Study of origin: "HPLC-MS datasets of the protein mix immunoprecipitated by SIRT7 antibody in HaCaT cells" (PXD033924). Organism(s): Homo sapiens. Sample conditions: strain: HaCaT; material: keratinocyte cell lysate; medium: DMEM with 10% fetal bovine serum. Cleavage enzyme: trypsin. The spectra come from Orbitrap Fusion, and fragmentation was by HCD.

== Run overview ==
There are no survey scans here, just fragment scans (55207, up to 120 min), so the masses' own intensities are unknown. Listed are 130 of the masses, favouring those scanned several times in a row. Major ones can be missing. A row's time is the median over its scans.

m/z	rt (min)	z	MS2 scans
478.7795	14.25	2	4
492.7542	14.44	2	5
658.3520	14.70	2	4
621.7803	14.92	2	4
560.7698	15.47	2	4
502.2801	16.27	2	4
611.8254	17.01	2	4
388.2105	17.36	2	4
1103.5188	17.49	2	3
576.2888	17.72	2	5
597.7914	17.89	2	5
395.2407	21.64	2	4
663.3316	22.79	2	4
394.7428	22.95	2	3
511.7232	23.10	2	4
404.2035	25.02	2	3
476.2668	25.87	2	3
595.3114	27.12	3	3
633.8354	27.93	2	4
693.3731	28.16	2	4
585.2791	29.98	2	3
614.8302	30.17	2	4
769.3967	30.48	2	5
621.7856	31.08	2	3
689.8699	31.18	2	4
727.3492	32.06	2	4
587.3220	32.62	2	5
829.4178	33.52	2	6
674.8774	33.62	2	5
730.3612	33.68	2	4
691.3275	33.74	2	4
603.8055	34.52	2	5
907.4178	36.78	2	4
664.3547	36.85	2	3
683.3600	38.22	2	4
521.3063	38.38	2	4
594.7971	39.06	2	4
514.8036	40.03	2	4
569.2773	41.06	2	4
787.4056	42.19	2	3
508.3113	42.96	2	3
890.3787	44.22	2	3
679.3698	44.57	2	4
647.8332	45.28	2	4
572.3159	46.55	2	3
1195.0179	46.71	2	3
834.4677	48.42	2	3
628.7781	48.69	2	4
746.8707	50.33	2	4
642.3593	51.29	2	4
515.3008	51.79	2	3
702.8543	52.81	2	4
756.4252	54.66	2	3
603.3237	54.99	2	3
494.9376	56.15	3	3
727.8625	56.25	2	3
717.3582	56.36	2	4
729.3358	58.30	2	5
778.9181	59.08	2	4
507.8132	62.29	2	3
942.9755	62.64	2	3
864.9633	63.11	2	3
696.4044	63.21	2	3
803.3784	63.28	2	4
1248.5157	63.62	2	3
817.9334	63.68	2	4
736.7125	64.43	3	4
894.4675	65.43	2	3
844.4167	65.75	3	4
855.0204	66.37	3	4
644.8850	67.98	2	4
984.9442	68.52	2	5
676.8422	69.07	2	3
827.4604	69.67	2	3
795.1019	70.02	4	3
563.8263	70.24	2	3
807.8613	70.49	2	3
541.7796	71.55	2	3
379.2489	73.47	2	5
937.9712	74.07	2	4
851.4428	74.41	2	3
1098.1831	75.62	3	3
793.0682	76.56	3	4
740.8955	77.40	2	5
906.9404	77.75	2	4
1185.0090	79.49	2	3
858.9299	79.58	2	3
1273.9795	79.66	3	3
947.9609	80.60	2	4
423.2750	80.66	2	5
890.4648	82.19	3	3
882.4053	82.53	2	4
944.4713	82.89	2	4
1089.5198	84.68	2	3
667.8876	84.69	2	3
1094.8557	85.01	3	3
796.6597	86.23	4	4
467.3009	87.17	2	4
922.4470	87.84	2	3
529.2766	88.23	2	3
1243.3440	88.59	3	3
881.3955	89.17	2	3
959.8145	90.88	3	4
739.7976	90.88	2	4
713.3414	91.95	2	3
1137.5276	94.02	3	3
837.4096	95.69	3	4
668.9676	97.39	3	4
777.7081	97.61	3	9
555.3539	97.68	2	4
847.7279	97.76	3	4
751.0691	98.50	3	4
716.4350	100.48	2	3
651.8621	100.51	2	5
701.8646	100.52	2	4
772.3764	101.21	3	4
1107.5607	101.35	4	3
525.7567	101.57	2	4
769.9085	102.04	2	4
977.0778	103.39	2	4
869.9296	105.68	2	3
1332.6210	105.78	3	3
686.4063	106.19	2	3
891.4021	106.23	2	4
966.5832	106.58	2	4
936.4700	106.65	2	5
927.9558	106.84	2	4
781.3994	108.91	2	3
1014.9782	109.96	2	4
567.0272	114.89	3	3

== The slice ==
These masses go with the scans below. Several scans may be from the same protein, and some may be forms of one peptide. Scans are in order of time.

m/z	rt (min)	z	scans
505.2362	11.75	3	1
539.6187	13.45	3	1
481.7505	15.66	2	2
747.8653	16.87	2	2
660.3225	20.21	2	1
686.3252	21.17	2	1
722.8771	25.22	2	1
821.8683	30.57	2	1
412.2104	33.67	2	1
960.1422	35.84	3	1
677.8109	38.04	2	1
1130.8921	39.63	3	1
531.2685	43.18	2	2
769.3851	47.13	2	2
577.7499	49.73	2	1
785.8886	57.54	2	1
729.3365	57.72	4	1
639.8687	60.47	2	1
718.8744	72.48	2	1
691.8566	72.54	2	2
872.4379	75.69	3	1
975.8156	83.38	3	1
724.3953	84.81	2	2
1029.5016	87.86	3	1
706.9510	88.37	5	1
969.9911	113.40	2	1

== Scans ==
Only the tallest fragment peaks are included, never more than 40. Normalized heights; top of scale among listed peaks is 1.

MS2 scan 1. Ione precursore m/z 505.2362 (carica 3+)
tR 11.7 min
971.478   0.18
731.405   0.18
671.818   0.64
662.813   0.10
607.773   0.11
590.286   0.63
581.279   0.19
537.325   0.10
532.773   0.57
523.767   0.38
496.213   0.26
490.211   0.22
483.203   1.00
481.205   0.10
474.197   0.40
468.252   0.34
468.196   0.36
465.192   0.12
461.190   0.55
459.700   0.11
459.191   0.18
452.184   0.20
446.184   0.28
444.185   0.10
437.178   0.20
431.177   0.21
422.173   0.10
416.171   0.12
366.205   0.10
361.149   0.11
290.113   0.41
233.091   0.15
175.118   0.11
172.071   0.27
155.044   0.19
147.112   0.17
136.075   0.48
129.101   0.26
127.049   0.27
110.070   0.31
Proposed sequence: GNYDEGFGHRPHK
Confidence: near certain
Source protein: LIM domain and actin-binding protein 1 (LIMA1, Q9UHB6)
Ions assigned: 110.070 immonium H | 129.101 y(1)-H2O | 136.075 immonium Y | 147.112 y(1) | 155.044 b(2)-NH3 | 172.071 b(2) | 366.205 y(6)++ | 468.252 y(8)++ | 523.767 y(9)-H2O++ | 532.773 y(9)++ | 537.325 y(4) | 581.279 y(10)-H2O++ | 590.286 y(10)++ | 662.813 y(11)-H2O++ | 671.818 y(11)++ | 731.405 y(6)

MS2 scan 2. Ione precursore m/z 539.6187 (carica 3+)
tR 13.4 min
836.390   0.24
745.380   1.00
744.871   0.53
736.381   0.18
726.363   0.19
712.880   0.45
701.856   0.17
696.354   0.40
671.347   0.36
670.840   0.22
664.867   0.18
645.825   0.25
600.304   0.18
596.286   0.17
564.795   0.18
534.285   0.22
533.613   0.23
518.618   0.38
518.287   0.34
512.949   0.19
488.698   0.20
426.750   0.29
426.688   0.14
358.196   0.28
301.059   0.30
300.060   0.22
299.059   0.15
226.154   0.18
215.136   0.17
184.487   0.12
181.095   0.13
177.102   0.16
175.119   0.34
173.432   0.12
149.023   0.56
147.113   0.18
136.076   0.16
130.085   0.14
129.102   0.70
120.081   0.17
Proposed sequence: KPTVSIM[+15.9949]EPGETRR
Confidence: very likely
Source protein: Tripartite motif-containing protein 29 (TRIM29, Q14134)
Ions assigned: 175.119 y(1) | 226.154 b(2) | 358.196 y(6)++ | 518.287 precursor-CH4SO+++ | 518.618 precursor-CH4SO+++ 13C | 533.613 precursor-H2O+++ | 596.286 y(10)++ | 645.825 y(11)++ | 696.354 y(12)++ | 712.880 y(13)-CH4SO++ | 744.871 y(13)++

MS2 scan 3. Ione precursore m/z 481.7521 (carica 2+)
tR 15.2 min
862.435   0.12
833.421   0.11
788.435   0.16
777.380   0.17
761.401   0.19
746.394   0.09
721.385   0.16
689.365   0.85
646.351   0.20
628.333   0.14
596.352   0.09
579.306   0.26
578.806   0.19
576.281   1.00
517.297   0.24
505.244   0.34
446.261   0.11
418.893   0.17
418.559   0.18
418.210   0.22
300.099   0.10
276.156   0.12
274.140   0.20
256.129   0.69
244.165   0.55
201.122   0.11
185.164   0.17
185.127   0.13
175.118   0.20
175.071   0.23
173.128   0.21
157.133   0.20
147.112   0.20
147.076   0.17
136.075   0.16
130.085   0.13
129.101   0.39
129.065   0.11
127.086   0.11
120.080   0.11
Proposed sequence: SSVLASC[+71.0371]PK
Confidence: very likely
Source protein: Transcription factor A, mitochondrial (TFAM, Q00059)
Ions assigned: 129.101 y(1)-H2O | 130.085 y(1)-NH3 | 147.076 a(2) | 147.112 y(1) | 157.133 internal LA-CO | 175.071 b(2) | 185.127 internal LA | 244.165 y(2) | 256.129 b(3)-H2O | 274.140 b(3) | 418.210 y(3) | 505.244 y(4) | 576.281 y(5) | 689.365 y(6) | 788.435 y(7)

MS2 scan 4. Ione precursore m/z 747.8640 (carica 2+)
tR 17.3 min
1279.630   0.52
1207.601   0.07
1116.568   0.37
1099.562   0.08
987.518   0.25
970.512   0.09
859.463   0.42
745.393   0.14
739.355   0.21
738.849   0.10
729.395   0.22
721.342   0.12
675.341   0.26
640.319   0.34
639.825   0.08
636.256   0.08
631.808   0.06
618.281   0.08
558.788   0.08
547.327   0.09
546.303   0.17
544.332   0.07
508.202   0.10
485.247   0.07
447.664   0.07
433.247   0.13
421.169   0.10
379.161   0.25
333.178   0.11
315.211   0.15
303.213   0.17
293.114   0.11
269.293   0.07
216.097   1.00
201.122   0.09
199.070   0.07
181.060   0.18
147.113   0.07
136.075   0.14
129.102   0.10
Proposed sequence: SQYEQLAEQN[+0.9840]RK
Confidence: very likely
Not ruled out: SQYEQLAEQ[+0.9840]NRK, long shot
Source protein: Keratin, type I cytoskeletal 10 (KRT10, P13645) (or a close relative)
Ions assigned (top candidate): 129.102 y(1)-H2O | 136.075 immonium Y | 147.113 y(1) | 199.070 b(2)-NH3 | 216.097 b(2) | 293.114 internal YE | 303.213 y(2) | 379.161 b(3) | 421.169 internal QYE | 508.202 b(4) | 546.303 y(4) | 558.788 y(9)++ | 631.808 y(10)-NH3++ | 636.256 b(5) | 640.319 y(10)++ | 675.341 y(5) | 738.849 precursor-H2O++ | 739.355 precursor-NH3++ | 859.463 y(7) | 987.518 y(8) | 1116.568 y(9) | 1279.630 y(10)

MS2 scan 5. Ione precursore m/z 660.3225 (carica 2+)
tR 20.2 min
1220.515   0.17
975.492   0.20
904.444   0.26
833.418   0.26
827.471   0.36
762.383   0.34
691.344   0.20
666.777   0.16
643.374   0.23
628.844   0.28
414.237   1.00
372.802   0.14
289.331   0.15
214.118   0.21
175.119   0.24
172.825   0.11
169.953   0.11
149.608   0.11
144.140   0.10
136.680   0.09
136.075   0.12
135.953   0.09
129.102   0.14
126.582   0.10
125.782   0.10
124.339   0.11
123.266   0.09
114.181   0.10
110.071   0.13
Proposed sequence: AAAMAAAAAETSQR
Confidence: near certain
Source protein: NEDD4 family-interacting protein 2 (NDFIP2, Q9NV92)
Ions assigned: 175.119 y(1) | 214.118 b(3) | 691.344 y(6) | 762.383 y(7) | 833.418 y(8) | 904.444 y(9) | 975.492 y(10)

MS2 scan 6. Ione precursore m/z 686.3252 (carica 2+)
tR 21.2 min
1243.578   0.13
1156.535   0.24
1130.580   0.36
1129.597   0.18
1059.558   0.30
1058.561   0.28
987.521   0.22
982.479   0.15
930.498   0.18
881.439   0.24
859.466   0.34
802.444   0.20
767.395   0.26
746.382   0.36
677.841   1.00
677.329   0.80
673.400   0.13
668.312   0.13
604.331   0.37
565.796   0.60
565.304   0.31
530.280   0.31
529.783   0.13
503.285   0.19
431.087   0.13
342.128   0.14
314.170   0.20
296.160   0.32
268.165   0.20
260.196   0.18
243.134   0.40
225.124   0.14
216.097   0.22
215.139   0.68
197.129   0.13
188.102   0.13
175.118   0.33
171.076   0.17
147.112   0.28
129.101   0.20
Proposed sequence: QSSSTNYTNELK
Confidence: near certain
Source protein: LIM domain and actin-binding protein 1 (LIMA1, Q9UHB6)
Ions assigned: 129.101 y(1)-H2O | 147.112 y(1) | 188.102 a(2) | 216.097 b(2) | 260.196 y(2) | 503.285 y(4) | 604.331 y(5) | 677.329 precursor-H2O++ | 767.395 y(6) | 881.439 y(7) | 982.479 y(8) | 1156.535 y(10) | 1243.578 y(11)
Probably co-isolated: ELAAQLNEEAKR (2+, m/z 686.36): 175.118 y(1) | 243.134 b(2) | 314.170 b(3) | 746.382 y(6) | 859.466 y(7) | 987.521 y(8) | 1058.561 y(9) | 1129.597 y(10)

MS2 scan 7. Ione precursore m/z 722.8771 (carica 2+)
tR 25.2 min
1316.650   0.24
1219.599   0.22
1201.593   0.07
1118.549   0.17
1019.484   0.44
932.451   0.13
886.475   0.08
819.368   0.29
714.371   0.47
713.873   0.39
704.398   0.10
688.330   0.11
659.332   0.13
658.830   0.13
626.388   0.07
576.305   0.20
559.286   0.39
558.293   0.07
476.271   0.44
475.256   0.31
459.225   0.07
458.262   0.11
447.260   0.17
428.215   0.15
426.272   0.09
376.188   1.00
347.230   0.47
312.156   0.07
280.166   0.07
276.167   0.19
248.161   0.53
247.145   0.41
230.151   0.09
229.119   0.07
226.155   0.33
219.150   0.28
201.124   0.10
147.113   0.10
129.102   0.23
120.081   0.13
Proposed sequence: KPTVSIMEPGETR
Confidence: near certain
Source protein: Tripartite motif-containing protein 29 (TRIM29, Q14134)
Ions assigned: 201.124 internal TV | 226.155 b(2) | 276.167 y(2) | 426.272 b(4) | 559.286 y(5) | 626.388 b(6) | 658.830 y(12)++ | 659.332 y(12)++ 13C | 688.330 y(6) | 713.873 precursor-H2O++ | 714.371 precursor-NH3++ | 819.368 y(7) | 886.475 b(8) | 932.451 y(8) | 1019.484 y(9) | 1118.549 y(10) | 1201.593 y(11)-H2O | 1219.599 y(11) | 1316.650 y(12)

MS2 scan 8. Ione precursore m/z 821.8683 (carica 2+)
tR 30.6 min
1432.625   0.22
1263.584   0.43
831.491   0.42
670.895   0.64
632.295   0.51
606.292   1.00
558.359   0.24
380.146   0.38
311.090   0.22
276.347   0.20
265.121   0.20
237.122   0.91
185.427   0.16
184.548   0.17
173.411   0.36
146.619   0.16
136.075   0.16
Proposed sequence: TYDPSGDSTLPTC[+71.0371]SK
Confidence: toss-up
Source protein: Nucleolar protein 58 (NOP58, Q9Y2X3), if the peptide is right
Ions assigned: 136.075 immonium Y | 237.122 a(2) | 265.121 b(2) | 380.146 b(3) | 606.292 y(5) | 632.295 y(12)++ | 1263.584 y(12)

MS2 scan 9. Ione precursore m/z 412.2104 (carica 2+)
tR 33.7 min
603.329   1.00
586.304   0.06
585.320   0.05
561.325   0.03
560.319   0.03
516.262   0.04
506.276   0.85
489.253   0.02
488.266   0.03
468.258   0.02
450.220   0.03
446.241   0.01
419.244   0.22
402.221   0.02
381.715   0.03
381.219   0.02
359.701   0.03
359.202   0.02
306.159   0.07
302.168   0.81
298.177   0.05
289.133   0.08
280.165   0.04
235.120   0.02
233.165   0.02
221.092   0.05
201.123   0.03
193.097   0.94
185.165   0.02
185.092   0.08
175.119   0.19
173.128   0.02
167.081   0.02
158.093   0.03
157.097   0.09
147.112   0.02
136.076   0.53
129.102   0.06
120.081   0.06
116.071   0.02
Proposed sequence: GYPSLMR
Confidence: near certain
Source protein: Tripartite motif-containing protein 29 (TRIM29, Q14134)
Ions assigned: 136.076 immonium Y | 157.097 internal PS-CO | 158.093 y(1)-NH3 | 167.081 internal PS-H2O | 173.128 internal SL-CO | 175.119 y(1) | 185.092 internal PS | 193.097 a(2) | 201.123 internal SL | 221.092 b(2) | 280.165 internal PSL-H2O | 289.133 y(2)-NH3 | 298.177 internal PSL | 302.168 y(5)++ | 306.159 y(2) | 402.221 y(3)-NH3 | 419.244 y(3) | 488.266 y(4)-H2O | 489.253 y(4)-NH3 | 506.276 y(4) | 585.320 y(5)-H2O | 586.304 y(5)-NH3 | 603.329 y(5)

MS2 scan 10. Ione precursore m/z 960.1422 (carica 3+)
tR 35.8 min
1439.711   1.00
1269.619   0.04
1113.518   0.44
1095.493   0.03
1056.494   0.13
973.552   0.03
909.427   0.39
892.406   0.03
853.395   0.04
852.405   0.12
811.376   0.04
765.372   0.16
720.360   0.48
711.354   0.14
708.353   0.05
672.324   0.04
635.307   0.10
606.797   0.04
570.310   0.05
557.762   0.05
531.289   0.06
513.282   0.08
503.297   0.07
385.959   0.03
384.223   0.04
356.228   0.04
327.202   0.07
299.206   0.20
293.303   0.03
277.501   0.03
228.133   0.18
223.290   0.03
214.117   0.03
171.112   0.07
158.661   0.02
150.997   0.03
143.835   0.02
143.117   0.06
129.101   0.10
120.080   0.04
Proposed sequence: MSGTSKESLGHGGLPGLGKTC[+71.0371]LTTMDTK
Confidence: toss-up
Source protein: Myosin light chain kinase 3 (MYLK3, Q32MK0), if the peptide is right
Ions assigned: 129.101 y(1)-H2O | 228.133 internal GGL | 299.206 internal LGK | 356.228 internal GLGK | 606.797 y(10)++ | 635.307 y(11)++ | 711.354 b(15)-H2O++ | 720.360 b(15)++ | 1269.619 y(11) | 1439.711 b(15)

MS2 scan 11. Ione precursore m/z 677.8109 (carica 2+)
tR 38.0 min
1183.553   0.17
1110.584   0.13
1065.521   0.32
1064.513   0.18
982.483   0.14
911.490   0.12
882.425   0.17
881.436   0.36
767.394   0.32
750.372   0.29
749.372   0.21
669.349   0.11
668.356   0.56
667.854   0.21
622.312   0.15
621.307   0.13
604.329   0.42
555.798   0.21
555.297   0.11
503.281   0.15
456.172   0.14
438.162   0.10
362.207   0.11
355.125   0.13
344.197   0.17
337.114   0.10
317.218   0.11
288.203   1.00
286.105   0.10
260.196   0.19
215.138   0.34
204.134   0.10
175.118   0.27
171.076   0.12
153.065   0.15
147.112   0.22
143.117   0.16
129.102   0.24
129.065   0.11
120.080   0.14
Against scan 6, this peptide measures about 17.03 Da lighter. The peaks in common include scan 6's y(1), y(2), y(4), y(5), y(6), y(7) and y(8).
Proposed sequence: [-17.0265]-QSSSTNYTNELK
Confidence: near certain
Source protein: LIM domain and actin-binding protein 1 (LIMA1, Q9UHB6)
Ions assigned: 129.102 y(1)-H2O | 147.112 y(1) | 171.076 a(2) | 260.196 y(2) | 286.105 b(3) | 355.125 b(4)-H2O | 456.172 b(5)-H2O | 503.281 y(4) | 604.329 y(5) | 750.372 y(6)-NH3 | 767.394 y(6) | 881.436 y(7) | 982.483 y(8)

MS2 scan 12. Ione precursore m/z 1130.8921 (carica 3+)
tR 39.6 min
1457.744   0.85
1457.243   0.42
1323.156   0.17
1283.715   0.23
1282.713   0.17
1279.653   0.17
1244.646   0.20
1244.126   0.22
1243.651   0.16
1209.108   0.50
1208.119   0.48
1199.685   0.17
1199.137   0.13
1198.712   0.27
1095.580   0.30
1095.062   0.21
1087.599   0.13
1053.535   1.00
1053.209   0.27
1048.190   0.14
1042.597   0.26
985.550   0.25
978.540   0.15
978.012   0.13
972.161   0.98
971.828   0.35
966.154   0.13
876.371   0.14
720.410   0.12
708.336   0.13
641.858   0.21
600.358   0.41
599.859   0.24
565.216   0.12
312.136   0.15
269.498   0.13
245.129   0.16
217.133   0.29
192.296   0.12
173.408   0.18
Proposed sequence: unknown

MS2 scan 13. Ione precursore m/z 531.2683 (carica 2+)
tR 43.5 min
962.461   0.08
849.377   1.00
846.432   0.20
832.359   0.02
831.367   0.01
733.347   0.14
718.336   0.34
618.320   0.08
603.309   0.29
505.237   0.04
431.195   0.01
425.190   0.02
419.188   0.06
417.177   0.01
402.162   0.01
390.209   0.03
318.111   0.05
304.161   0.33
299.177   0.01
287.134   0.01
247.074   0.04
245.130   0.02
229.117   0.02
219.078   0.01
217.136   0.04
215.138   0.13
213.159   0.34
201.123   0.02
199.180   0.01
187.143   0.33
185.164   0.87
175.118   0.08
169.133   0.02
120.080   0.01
Proposed sequence: VIMDALDER
Confidence: near certain
Source protein: Tripartite motif-containing protein 29 (TRIM29, Q14134)
Ions assigned: 175.118 y(1) | 185.164 a(2) | 201.123 internal LD-CO | 213.159 b(2) | 217.136 internal IM-CO | 219.078 internal MD-CO | 229.117 internal LD | 245.130 internal IM | 247.074 internal MD | 287.134 y(2)-NH3 | 304.161 y(2) | 318.111 internal MDA | 402.162 y(3)-NH3 | 419.188 y(3) | 425.190 y(7)++ | 431.195 internal IMDA | 603.309 y(5) | 718.336 y(6) | 831.367 y(7)-H2O | 849.377 y(7) | 962.461 y(8)
Probably co-isolated: TLLDIDNTR (2+, m/z 530.79): 215.138 b(2) | 390.209 y(3) | 505.237 y(4) | 618.320 y(5) | 733.347 y(6) | 846.432 y(7)

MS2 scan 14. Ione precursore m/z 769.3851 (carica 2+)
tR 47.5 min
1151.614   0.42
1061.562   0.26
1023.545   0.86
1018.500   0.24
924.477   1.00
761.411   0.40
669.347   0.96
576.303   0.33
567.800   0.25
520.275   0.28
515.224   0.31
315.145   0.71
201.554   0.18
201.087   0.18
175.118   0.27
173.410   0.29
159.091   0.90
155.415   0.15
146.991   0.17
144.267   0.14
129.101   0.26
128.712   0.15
Proposed sequence: AEWQVYKEEISR
Confidence: near certain
Source protein: Transcription factor A, mitochondrial (TFAM, Q00059)
Ions assigned: 159.091 immonium W | 175.118 y(1) | 201.087 b(2) | 315.145 internal WQ | 515.224 b(4) | 520.275 internal VYKE | 567.800 y(9)-NH3++ | 576.303 y(9)++ | 669.347 y(10)++ | 761.411 y(6) | 924.477 y(7) | 1023.545 y(8) | 1151.614 y(9)

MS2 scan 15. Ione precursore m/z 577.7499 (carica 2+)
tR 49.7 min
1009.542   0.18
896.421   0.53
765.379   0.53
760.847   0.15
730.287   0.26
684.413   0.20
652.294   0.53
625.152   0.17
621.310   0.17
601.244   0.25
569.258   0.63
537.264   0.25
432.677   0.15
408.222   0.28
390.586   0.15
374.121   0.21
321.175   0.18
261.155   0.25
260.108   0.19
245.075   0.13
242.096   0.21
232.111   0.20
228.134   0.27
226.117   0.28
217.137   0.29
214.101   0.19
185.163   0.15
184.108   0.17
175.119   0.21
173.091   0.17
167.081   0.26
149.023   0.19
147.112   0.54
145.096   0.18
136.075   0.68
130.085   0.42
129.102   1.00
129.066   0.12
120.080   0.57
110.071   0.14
Proposed sequence: [-17.0265]-QM[+15.9949]MIDEFNK
Confidence: very likely
Not ruled out: [-17.0265]-QMM[+15.9949]IDEFNK, long shot
Source protein: Kinesin-like protein KIF23 (KIF23, Q02241)
Ions assigned (top candidate): 120.080 immonium F | 129.102 y(1)-H2O | 130.085 y(1)-NH3 | 147.112 y(1) | 261.155 y(2) | 408.222 y(3) | 537.264 y(4) | 652.294 y(5) | 765.379 y(6) | 896.421 y(7)

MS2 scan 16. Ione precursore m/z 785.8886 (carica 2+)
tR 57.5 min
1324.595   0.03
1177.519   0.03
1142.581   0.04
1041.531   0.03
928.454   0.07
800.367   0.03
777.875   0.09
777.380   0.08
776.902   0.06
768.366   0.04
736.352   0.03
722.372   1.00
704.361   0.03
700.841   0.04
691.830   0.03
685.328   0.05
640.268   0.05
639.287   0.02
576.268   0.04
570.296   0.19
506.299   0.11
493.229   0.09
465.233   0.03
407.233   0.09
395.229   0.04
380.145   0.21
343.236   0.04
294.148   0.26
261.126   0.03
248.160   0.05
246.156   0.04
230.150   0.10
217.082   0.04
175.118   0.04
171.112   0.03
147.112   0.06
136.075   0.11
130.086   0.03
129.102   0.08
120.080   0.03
Proposed sequence: VAEETIKDYFEAR
Confidence: near certain
Source protein: M-phase phosphoprotein 8 (MPHOSPH8, Q99549)
Ions assigned: 120.080 immonium F | 136.075 immonium Y | 171.112 b(2) | 175.118 y(1) | 246.156 y(2) | 685.328 y(5) | 691.830 y(11)-H2O++ | 700.841 y(11)++ | 736.352 y(12)++ | 777.380 precursor-NH3++ | 777.875 precursor-NH3++ 13C | 800.367 y(6) | 928.454 y(7) | 1041.531 y(8) | 1142.581 y(9)

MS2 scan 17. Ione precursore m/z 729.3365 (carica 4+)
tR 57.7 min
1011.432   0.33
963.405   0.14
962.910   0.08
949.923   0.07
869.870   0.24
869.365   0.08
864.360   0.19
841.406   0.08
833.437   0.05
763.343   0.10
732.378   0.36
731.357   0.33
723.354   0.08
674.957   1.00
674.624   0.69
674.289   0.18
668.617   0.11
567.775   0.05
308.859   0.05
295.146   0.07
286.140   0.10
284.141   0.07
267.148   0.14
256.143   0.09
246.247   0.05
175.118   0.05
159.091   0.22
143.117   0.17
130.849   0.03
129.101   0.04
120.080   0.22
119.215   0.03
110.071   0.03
Proposed sequence: none found

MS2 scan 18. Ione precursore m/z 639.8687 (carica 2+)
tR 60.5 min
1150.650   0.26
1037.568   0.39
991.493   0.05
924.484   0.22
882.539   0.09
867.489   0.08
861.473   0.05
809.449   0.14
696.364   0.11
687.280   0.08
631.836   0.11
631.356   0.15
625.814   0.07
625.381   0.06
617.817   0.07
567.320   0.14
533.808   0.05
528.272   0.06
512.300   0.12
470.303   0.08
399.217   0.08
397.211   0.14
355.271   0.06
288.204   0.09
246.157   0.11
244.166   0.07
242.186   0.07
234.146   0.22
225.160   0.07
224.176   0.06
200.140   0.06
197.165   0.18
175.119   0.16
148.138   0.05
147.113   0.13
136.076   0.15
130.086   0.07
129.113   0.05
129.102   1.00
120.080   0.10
Proposed sequence: KLLDIEGLYSK
Confidence: near certain
Source protein: Nuclear pore complex protein Nup205 (NUP205, Q92621)
Ions assigned: 129.102 y(1)-H2O | 130.086 y(1)-NH3 | 136.076 immonium Y | 147.113 y(1) | 224.176 b(2)-H2O | 225.160 b(2)-NH3 | 234.146 y(2) | 242.186 b(2) | 355.271 b(3) | 397.211 y(3) | 470.303 b(4) | 567.320 y(5) | 631.356 precursor-NH3++ | 696.364 y(6) | 809.449 y(7) | 882.539 b(8) | 924.484 y(8) | 1037.568 y(9) | 1150.650 y(10)

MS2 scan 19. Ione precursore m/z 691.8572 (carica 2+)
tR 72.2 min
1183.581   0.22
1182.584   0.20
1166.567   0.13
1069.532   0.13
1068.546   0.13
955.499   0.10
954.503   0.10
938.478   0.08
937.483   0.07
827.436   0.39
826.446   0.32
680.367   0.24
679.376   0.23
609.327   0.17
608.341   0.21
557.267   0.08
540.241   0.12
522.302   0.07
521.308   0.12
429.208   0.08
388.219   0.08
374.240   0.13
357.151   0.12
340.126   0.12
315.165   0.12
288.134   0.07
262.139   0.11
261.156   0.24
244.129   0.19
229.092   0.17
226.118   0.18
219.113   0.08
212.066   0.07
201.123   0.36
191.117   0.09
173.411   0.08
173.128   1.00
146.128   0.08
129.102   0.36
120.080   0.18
Proposed sequence: LSNNQHLSNEVK
Confidence: likely
Source protein: Centromere-associated protein E (CENPE, Q02224), if the peptide is right
Ions assigned: 129.102 y(1)-H2O | 173.128 a(2) | 201.123 b(2) | 315.165 b(3) | 357.151 internal NNQ | 429.208 b(4) | 540.241 b(5)-NH3 | 557.267 b(5) | 826.446 y(7) | 937.483 y(8)-NH3 | 938.478 y(8)-NH3 13C | 954.503 y(8) | 955.499 y(8) 13C | 1068.546 y(9) | 1182.584 y(10) | 1183.581 y(10) 13C

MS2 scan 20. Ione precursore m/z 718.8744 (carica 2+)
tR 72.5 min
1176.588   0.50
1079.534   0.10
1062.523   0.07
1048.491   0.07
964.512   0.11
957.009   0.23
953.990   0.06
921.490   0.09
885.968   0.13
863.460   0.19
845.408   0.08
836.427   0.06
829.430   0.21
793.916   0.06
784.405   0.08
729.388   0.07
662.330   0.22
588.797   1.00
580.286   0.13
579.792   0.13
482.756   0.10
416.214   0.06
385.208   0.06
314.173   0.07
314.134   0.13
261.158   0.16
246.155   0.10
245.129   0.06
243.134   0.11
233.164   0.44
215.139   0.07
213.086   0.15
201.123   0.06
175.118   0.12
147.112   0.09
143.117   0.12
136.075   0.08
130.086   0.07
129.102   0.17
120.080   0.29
Proposed sequence: LFPDTPLALDANK with a sodium ion in place of a proton (+21.982 Da) (unlocalised)
Confidence: very likely
Source protein: Interleukin enhancer-binding factor 3 (ILF3, Q12906)
Ions assigned: 120.080 immonium F | 129.102 y(1)-H2O | 130.086 y(1)-NH3 | 147.112 y(1) | 213.086 internal PD | 233.164 a(2) | 245.129 internal FP | 261.158 b(2) | 314.134 internal PDT | 482.756 y(9)++ | 579.792 y(11)-H2O++ | 580.286 y(11)-NH3++ | 588.797 y(11)++ | 662.330 y(12)++ | 863.460 y(8) | 964.512 y(9) | 1079.534 y(10) | 1176.588 b(11)

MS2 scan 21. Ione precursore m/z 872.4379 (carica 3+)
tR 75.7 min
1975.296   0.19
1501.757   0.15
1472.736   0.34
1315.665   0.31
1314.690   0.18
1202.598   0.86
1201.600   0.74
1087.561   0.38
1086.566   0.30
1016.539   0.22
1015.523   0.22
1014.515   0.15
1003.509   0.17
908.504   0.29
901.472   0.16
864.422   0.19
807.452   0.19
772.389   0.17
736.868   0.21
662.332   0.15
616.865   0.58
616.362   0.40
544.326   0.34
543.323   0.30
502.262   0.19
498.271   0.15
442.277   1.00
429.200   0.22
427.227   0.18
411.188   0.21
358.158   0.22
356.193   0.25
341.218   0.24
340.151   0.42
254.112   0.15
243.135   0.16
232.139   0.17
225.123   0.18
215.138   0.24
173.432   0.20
Proposed sequence: AAAAAAAATM[+15.9949]ALAAPSSPTPESPTMLTK
Confidence: very likely
Source protein: Inner centromere protein (INCENP, Q9NQS7)
Ions assigned: 356.193 b(5) | 411.188 internal PESP | 427.227 b(6) | 498.271 b(7) | 502.262 y(9)++ | 736.868 y(14)++ | 772.389 y(15)++ | 1003.509 y(9) | 1086.566 y(10)-H2O | 1087.561 y(10)-H2O 13C | 1201.600 y(11) | 1202.598 y(11) 13C | 1472.736 y(14)

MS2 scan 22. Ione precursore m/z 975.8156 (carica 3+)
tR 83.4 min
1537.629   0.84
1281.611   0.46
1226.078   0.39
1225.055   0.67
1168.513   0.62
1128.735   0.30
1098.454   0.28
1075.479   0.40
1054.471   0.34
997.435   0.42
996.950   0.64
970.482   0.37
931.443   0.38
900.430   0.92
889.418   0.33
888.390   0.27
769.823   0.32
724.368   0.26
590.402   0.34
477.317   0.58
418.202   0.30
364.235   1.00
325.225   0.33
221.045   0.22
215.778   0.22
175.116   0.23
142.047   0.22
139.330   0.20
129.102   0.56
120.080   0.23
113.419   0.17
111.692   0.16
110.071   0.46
Proposed sequence: LLHLLLDDMPVKPYSDGEGGIEDENR
Confidence: very likely
Source protein: Nuclear pore complex protein Nup205 (NUP205, Q92621)
Ions assigned: 110.071 immonium H | 175.116 y(1) | 325.225 internal PVK | 364.235 b(3) | 418.202 y(3) | 477.317 b(4) | 590.402 b(5) | 889.418 y(8) | 900.430 y(24)+++ | 931.443 y(17)++ | 996.950 y(18)++ | 1054.471 y(19)++ | 1075.479 y(10) | 1168.513 y(21)++ | 1225.055 y(22)++ | 1281.611 y(23)++ | 1537.629 y(14)

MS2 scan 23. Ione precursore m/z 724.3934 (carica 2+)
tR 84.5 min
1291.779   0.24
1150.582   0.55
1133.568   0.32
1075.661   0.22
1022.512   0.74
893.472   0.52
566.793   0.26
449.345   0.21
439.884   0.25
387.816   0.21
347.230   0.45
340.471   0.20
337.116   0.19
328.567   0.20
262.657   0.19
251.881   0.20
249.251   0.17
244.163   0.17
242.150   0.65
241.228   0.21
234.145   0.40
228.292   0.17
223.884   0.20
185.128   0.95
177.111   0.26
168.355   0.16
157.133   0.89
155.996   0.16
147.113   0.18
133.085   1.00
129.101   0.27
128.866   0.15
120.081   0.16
Proposed sequence: ALLQEFDNAVLSK
Confidence: near certain
Source protein: Kinesin-like protein KIF23 (KIF23, Q02241)
Ions assigned: 120.081 immonium F | 129.101 y(1)-H2O | 147.113 y(1) | 157.133 a(2) | 185.128 b(2) | 234.145 y(2) | 242.150 internal LQ | 347.230 y(3) | 566.793 y(10)-H2O++ | 893.472 y(8) | 1022.512 y(9) | 1150.582 y(10)

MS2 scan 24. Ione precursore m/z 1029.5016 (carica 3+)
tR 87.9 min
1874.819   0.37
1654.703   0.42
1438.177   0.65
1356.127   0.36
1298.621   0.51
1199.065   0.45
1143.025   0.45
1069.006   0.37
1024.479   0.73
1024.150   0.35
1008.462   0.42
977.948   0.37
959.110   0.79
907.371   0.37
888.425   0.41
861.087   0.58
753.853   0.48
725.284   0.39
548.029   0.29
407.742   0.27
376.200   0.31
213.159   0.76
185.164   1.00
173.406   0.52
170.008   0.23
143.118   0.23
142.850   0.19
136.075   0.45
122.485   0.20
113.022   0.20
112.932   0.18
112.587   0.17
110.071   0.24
Proposed sequence: VLYDAEISQIHQSVTDTNVILSM[+15.9949]DNSR plus a sodium ion in place of a proton (+21.982 Da), site not determined
Confidence: toss-up
Source protein: Keratin, type II cytoskeletal 2 epidermal (KRT2, P35908) (or a close relative), if the peptide is right
Ions assigned: 110.071 immonium H | 136.075 immonium Y | 185.164 a(2) | 213.159 b(2) | 376.200 y(3) | 725.284 y(6) | 977.948 y(17)++ | 1298.621 b(23)++ | 1356.127 b(24)++

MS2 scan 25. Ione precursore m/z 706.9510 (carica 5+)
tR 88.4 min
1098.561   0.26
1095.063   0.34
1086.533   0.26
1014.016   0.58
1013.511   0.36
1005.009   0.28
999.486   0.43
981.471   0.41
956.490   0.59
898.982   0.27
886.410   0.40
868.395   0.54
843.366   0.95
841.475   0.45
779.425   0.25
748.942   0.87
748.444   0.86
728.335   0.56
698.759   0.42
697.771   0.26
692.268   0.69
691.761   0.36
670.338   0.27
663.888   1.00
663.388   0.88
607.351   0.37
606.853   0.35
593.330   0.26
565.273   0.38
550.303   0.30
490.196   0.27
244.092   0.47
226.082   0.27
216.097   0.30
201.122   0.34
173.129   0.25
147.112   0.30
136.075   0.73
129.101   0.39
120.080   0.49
Proposed sequence: FAHTNVESLVNEYDDN[+0.9840]GEGIILFRPSHLTNK
Confidence: very likely
Source protein: Protein disulfide-isomerase A3 (PDIA3, P30101)
Ions assigned: 120.080 immonium F | 129.101 y(1)-H2O | 136.075 immonium Y | 147.112 y(1) | 173.129 internal SL-CO | 201.122 internal SL | 216.097 internal TN | 226.082 internal NE-H2O | 244.092 internal NE | 550.303 y(9)++ | 606.853 y(10)++ | 607.351 y(10)++ 13C | 663.388 y(11)++ | 663.888 y(11)++ 13C | 670.338 b(6) | 748.444 y(13)++ | 748.942 y(13)++ 13C | 841.475 y(15)++ | 868.395 b(8)-H2O | 886.410 b(8) | 898.982 y(16)++ | 956.490 y(17)++ | 981.471 b(9)-H2O | 999.486 b(9) | 1005.009 y(18)-H2O++ | 1014.016 y(18)++ | 1086.533 y(19)-H2O++ | 1098.561 b(10)

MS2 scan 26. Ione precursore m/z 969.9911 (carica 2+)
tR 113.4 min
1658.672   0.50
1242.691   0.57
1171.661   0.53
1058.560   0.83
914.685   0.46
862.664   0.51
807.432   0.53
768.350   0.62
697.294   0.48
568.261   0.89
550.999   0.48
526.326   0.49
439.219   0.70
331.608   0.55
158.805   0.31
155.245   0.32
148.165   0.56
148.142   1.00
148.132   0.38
Proposed sequence: LN[-17.0265]DLEEALQQAKEDLAR
Confidence: toss-up
Source protein: Keratin, type II cytoskeletal 2 epidermal (KRT2, P35908) (or a close relative), if the peptide is right
Ions assigned: 439.219 b(4) | 568.261 b(5) | 697.294 b(6) | 768.350 b(7) | 807.432 y(14)++ | 1058.560 y(9) | 1171.661 y(10) | 1242.691 y(11)

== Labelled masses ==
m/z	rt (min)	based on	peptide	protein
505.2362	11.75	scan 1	GNYDEGFGHRPHK	LIMA1
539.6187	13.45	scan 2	KPTVSIM[+15.9949]EPGETRR	TRIM29
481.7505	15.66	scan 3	SSVLASC[+71.0371]PK	TFAM
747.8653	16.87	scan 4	SQYEQLAEQN[+0.9840]RK (site uncertain)	KRT10 (or a close relative)
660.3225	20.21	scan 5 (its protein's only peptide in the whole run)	AAAMAAAAAETSQR	NDFIP2 (rests on one peptide)
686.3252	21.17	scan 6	QSSSTNYTNELK	LIMA1
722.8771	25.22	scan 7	KPTVSIMEPGETR	TRIM29
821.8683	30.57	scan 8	TYDPSGDSTLPTC[+71.0371]SK (uncertain)	NOP58, if the peptide is right
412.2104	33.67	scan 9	GYPSLMR	TRIM29
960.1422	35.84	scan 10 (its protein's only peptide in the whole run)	MSGTSKESLGHGGLPGLGKTC[+71.0371]LTTMDTK (uncertain)	MYLK3, if the peptide is right (rests on one peptide)
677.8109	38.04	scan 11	[-17.0265]-QSSSTNYTNELK	LIMA1
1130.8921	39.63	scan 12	unknown	-
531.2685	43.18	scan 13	VIMDALDER	TRIM29
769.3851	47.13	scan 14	AEWQVYKEEISR	TFAM
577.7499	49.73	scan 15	[-17.0265]-QM[+15.9949]MIDEFNK (site uncertain)	KIF23
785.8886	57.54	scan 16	VAEETIKDYFEAR	MPHOSPH8
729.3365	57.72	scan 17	unknown	-
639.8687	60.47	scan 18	KLLDIEGLYSK	NUP205
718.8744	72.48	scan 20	LFPDTPLALDANK, carrying a sodium ion in place of a proton (+21.982 Da) at an undetermined site	ILF3
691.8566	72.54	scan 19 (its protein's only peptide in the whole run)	LSNNQHLSNEVK (uncertain)	CENPE, if the peptide is right (rests on one peptide)
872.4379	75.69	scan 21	AAAAAAAATM[+15.9949]ALAAPSSPTPESPTMLTK	INCENP
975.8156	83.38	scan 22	LLHLLLDDMPVKPYSDGEGGIEDENR	NUP205
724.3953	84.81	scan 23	ALLQEFDNAVLSK	KIF23
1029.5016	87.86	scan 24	VLYDAEISQIHQSVTDTNVILSM[+15.9949]DNSR plus a sodium ion in place of a proton (+21.982 Da), site not determined (only a guess)	KRT2 (or a close relative), if the peptide is right
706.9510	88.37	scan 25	FAHTNVESLVNEYDDN[+0.9840]GEGIILFRPSHLTNK	PDIA3
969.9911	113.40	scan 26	LN[-17.0265]DLEEALQQAKEDLAR (only a guess)	KRT2 (or a close relative), if the peptide is right

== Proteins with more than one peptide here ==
- Scans 1, 6 and 11: 2 peptides of LIM domain and actin-binding protein 1 (LIMA1, Q9UHB6). These scans cover residues 281-292 and 450-462 of its 759 residues.
- Scans 2, 7, 9 and 13: 4 peptides of Tripartite motif-containing protein 29 (TRIM29, Q14134). These scans cover residues 137-150, 345-353 and 543-549 of its 588 residues.
- Scans 3 and 14: 2 peptides of Transcription factor A, mitochondrial (TFAM, Q00059). These scans cover residues 43-51 and 105-116 of its 246 residues.
- Scans 15 and 23: 2 peptides of Kinesin-like protein KIF23 (KIF23, Q02241). These scans cover residues 509-517 and 524-536 of its 960 residues.
- Scans 18 and 22: 2 peptides of Nuclear pore complex protein Nup205 (NUP205, Q92621). These scans cover residues 1139-1164 and 1978-1988 of its 2012 residues.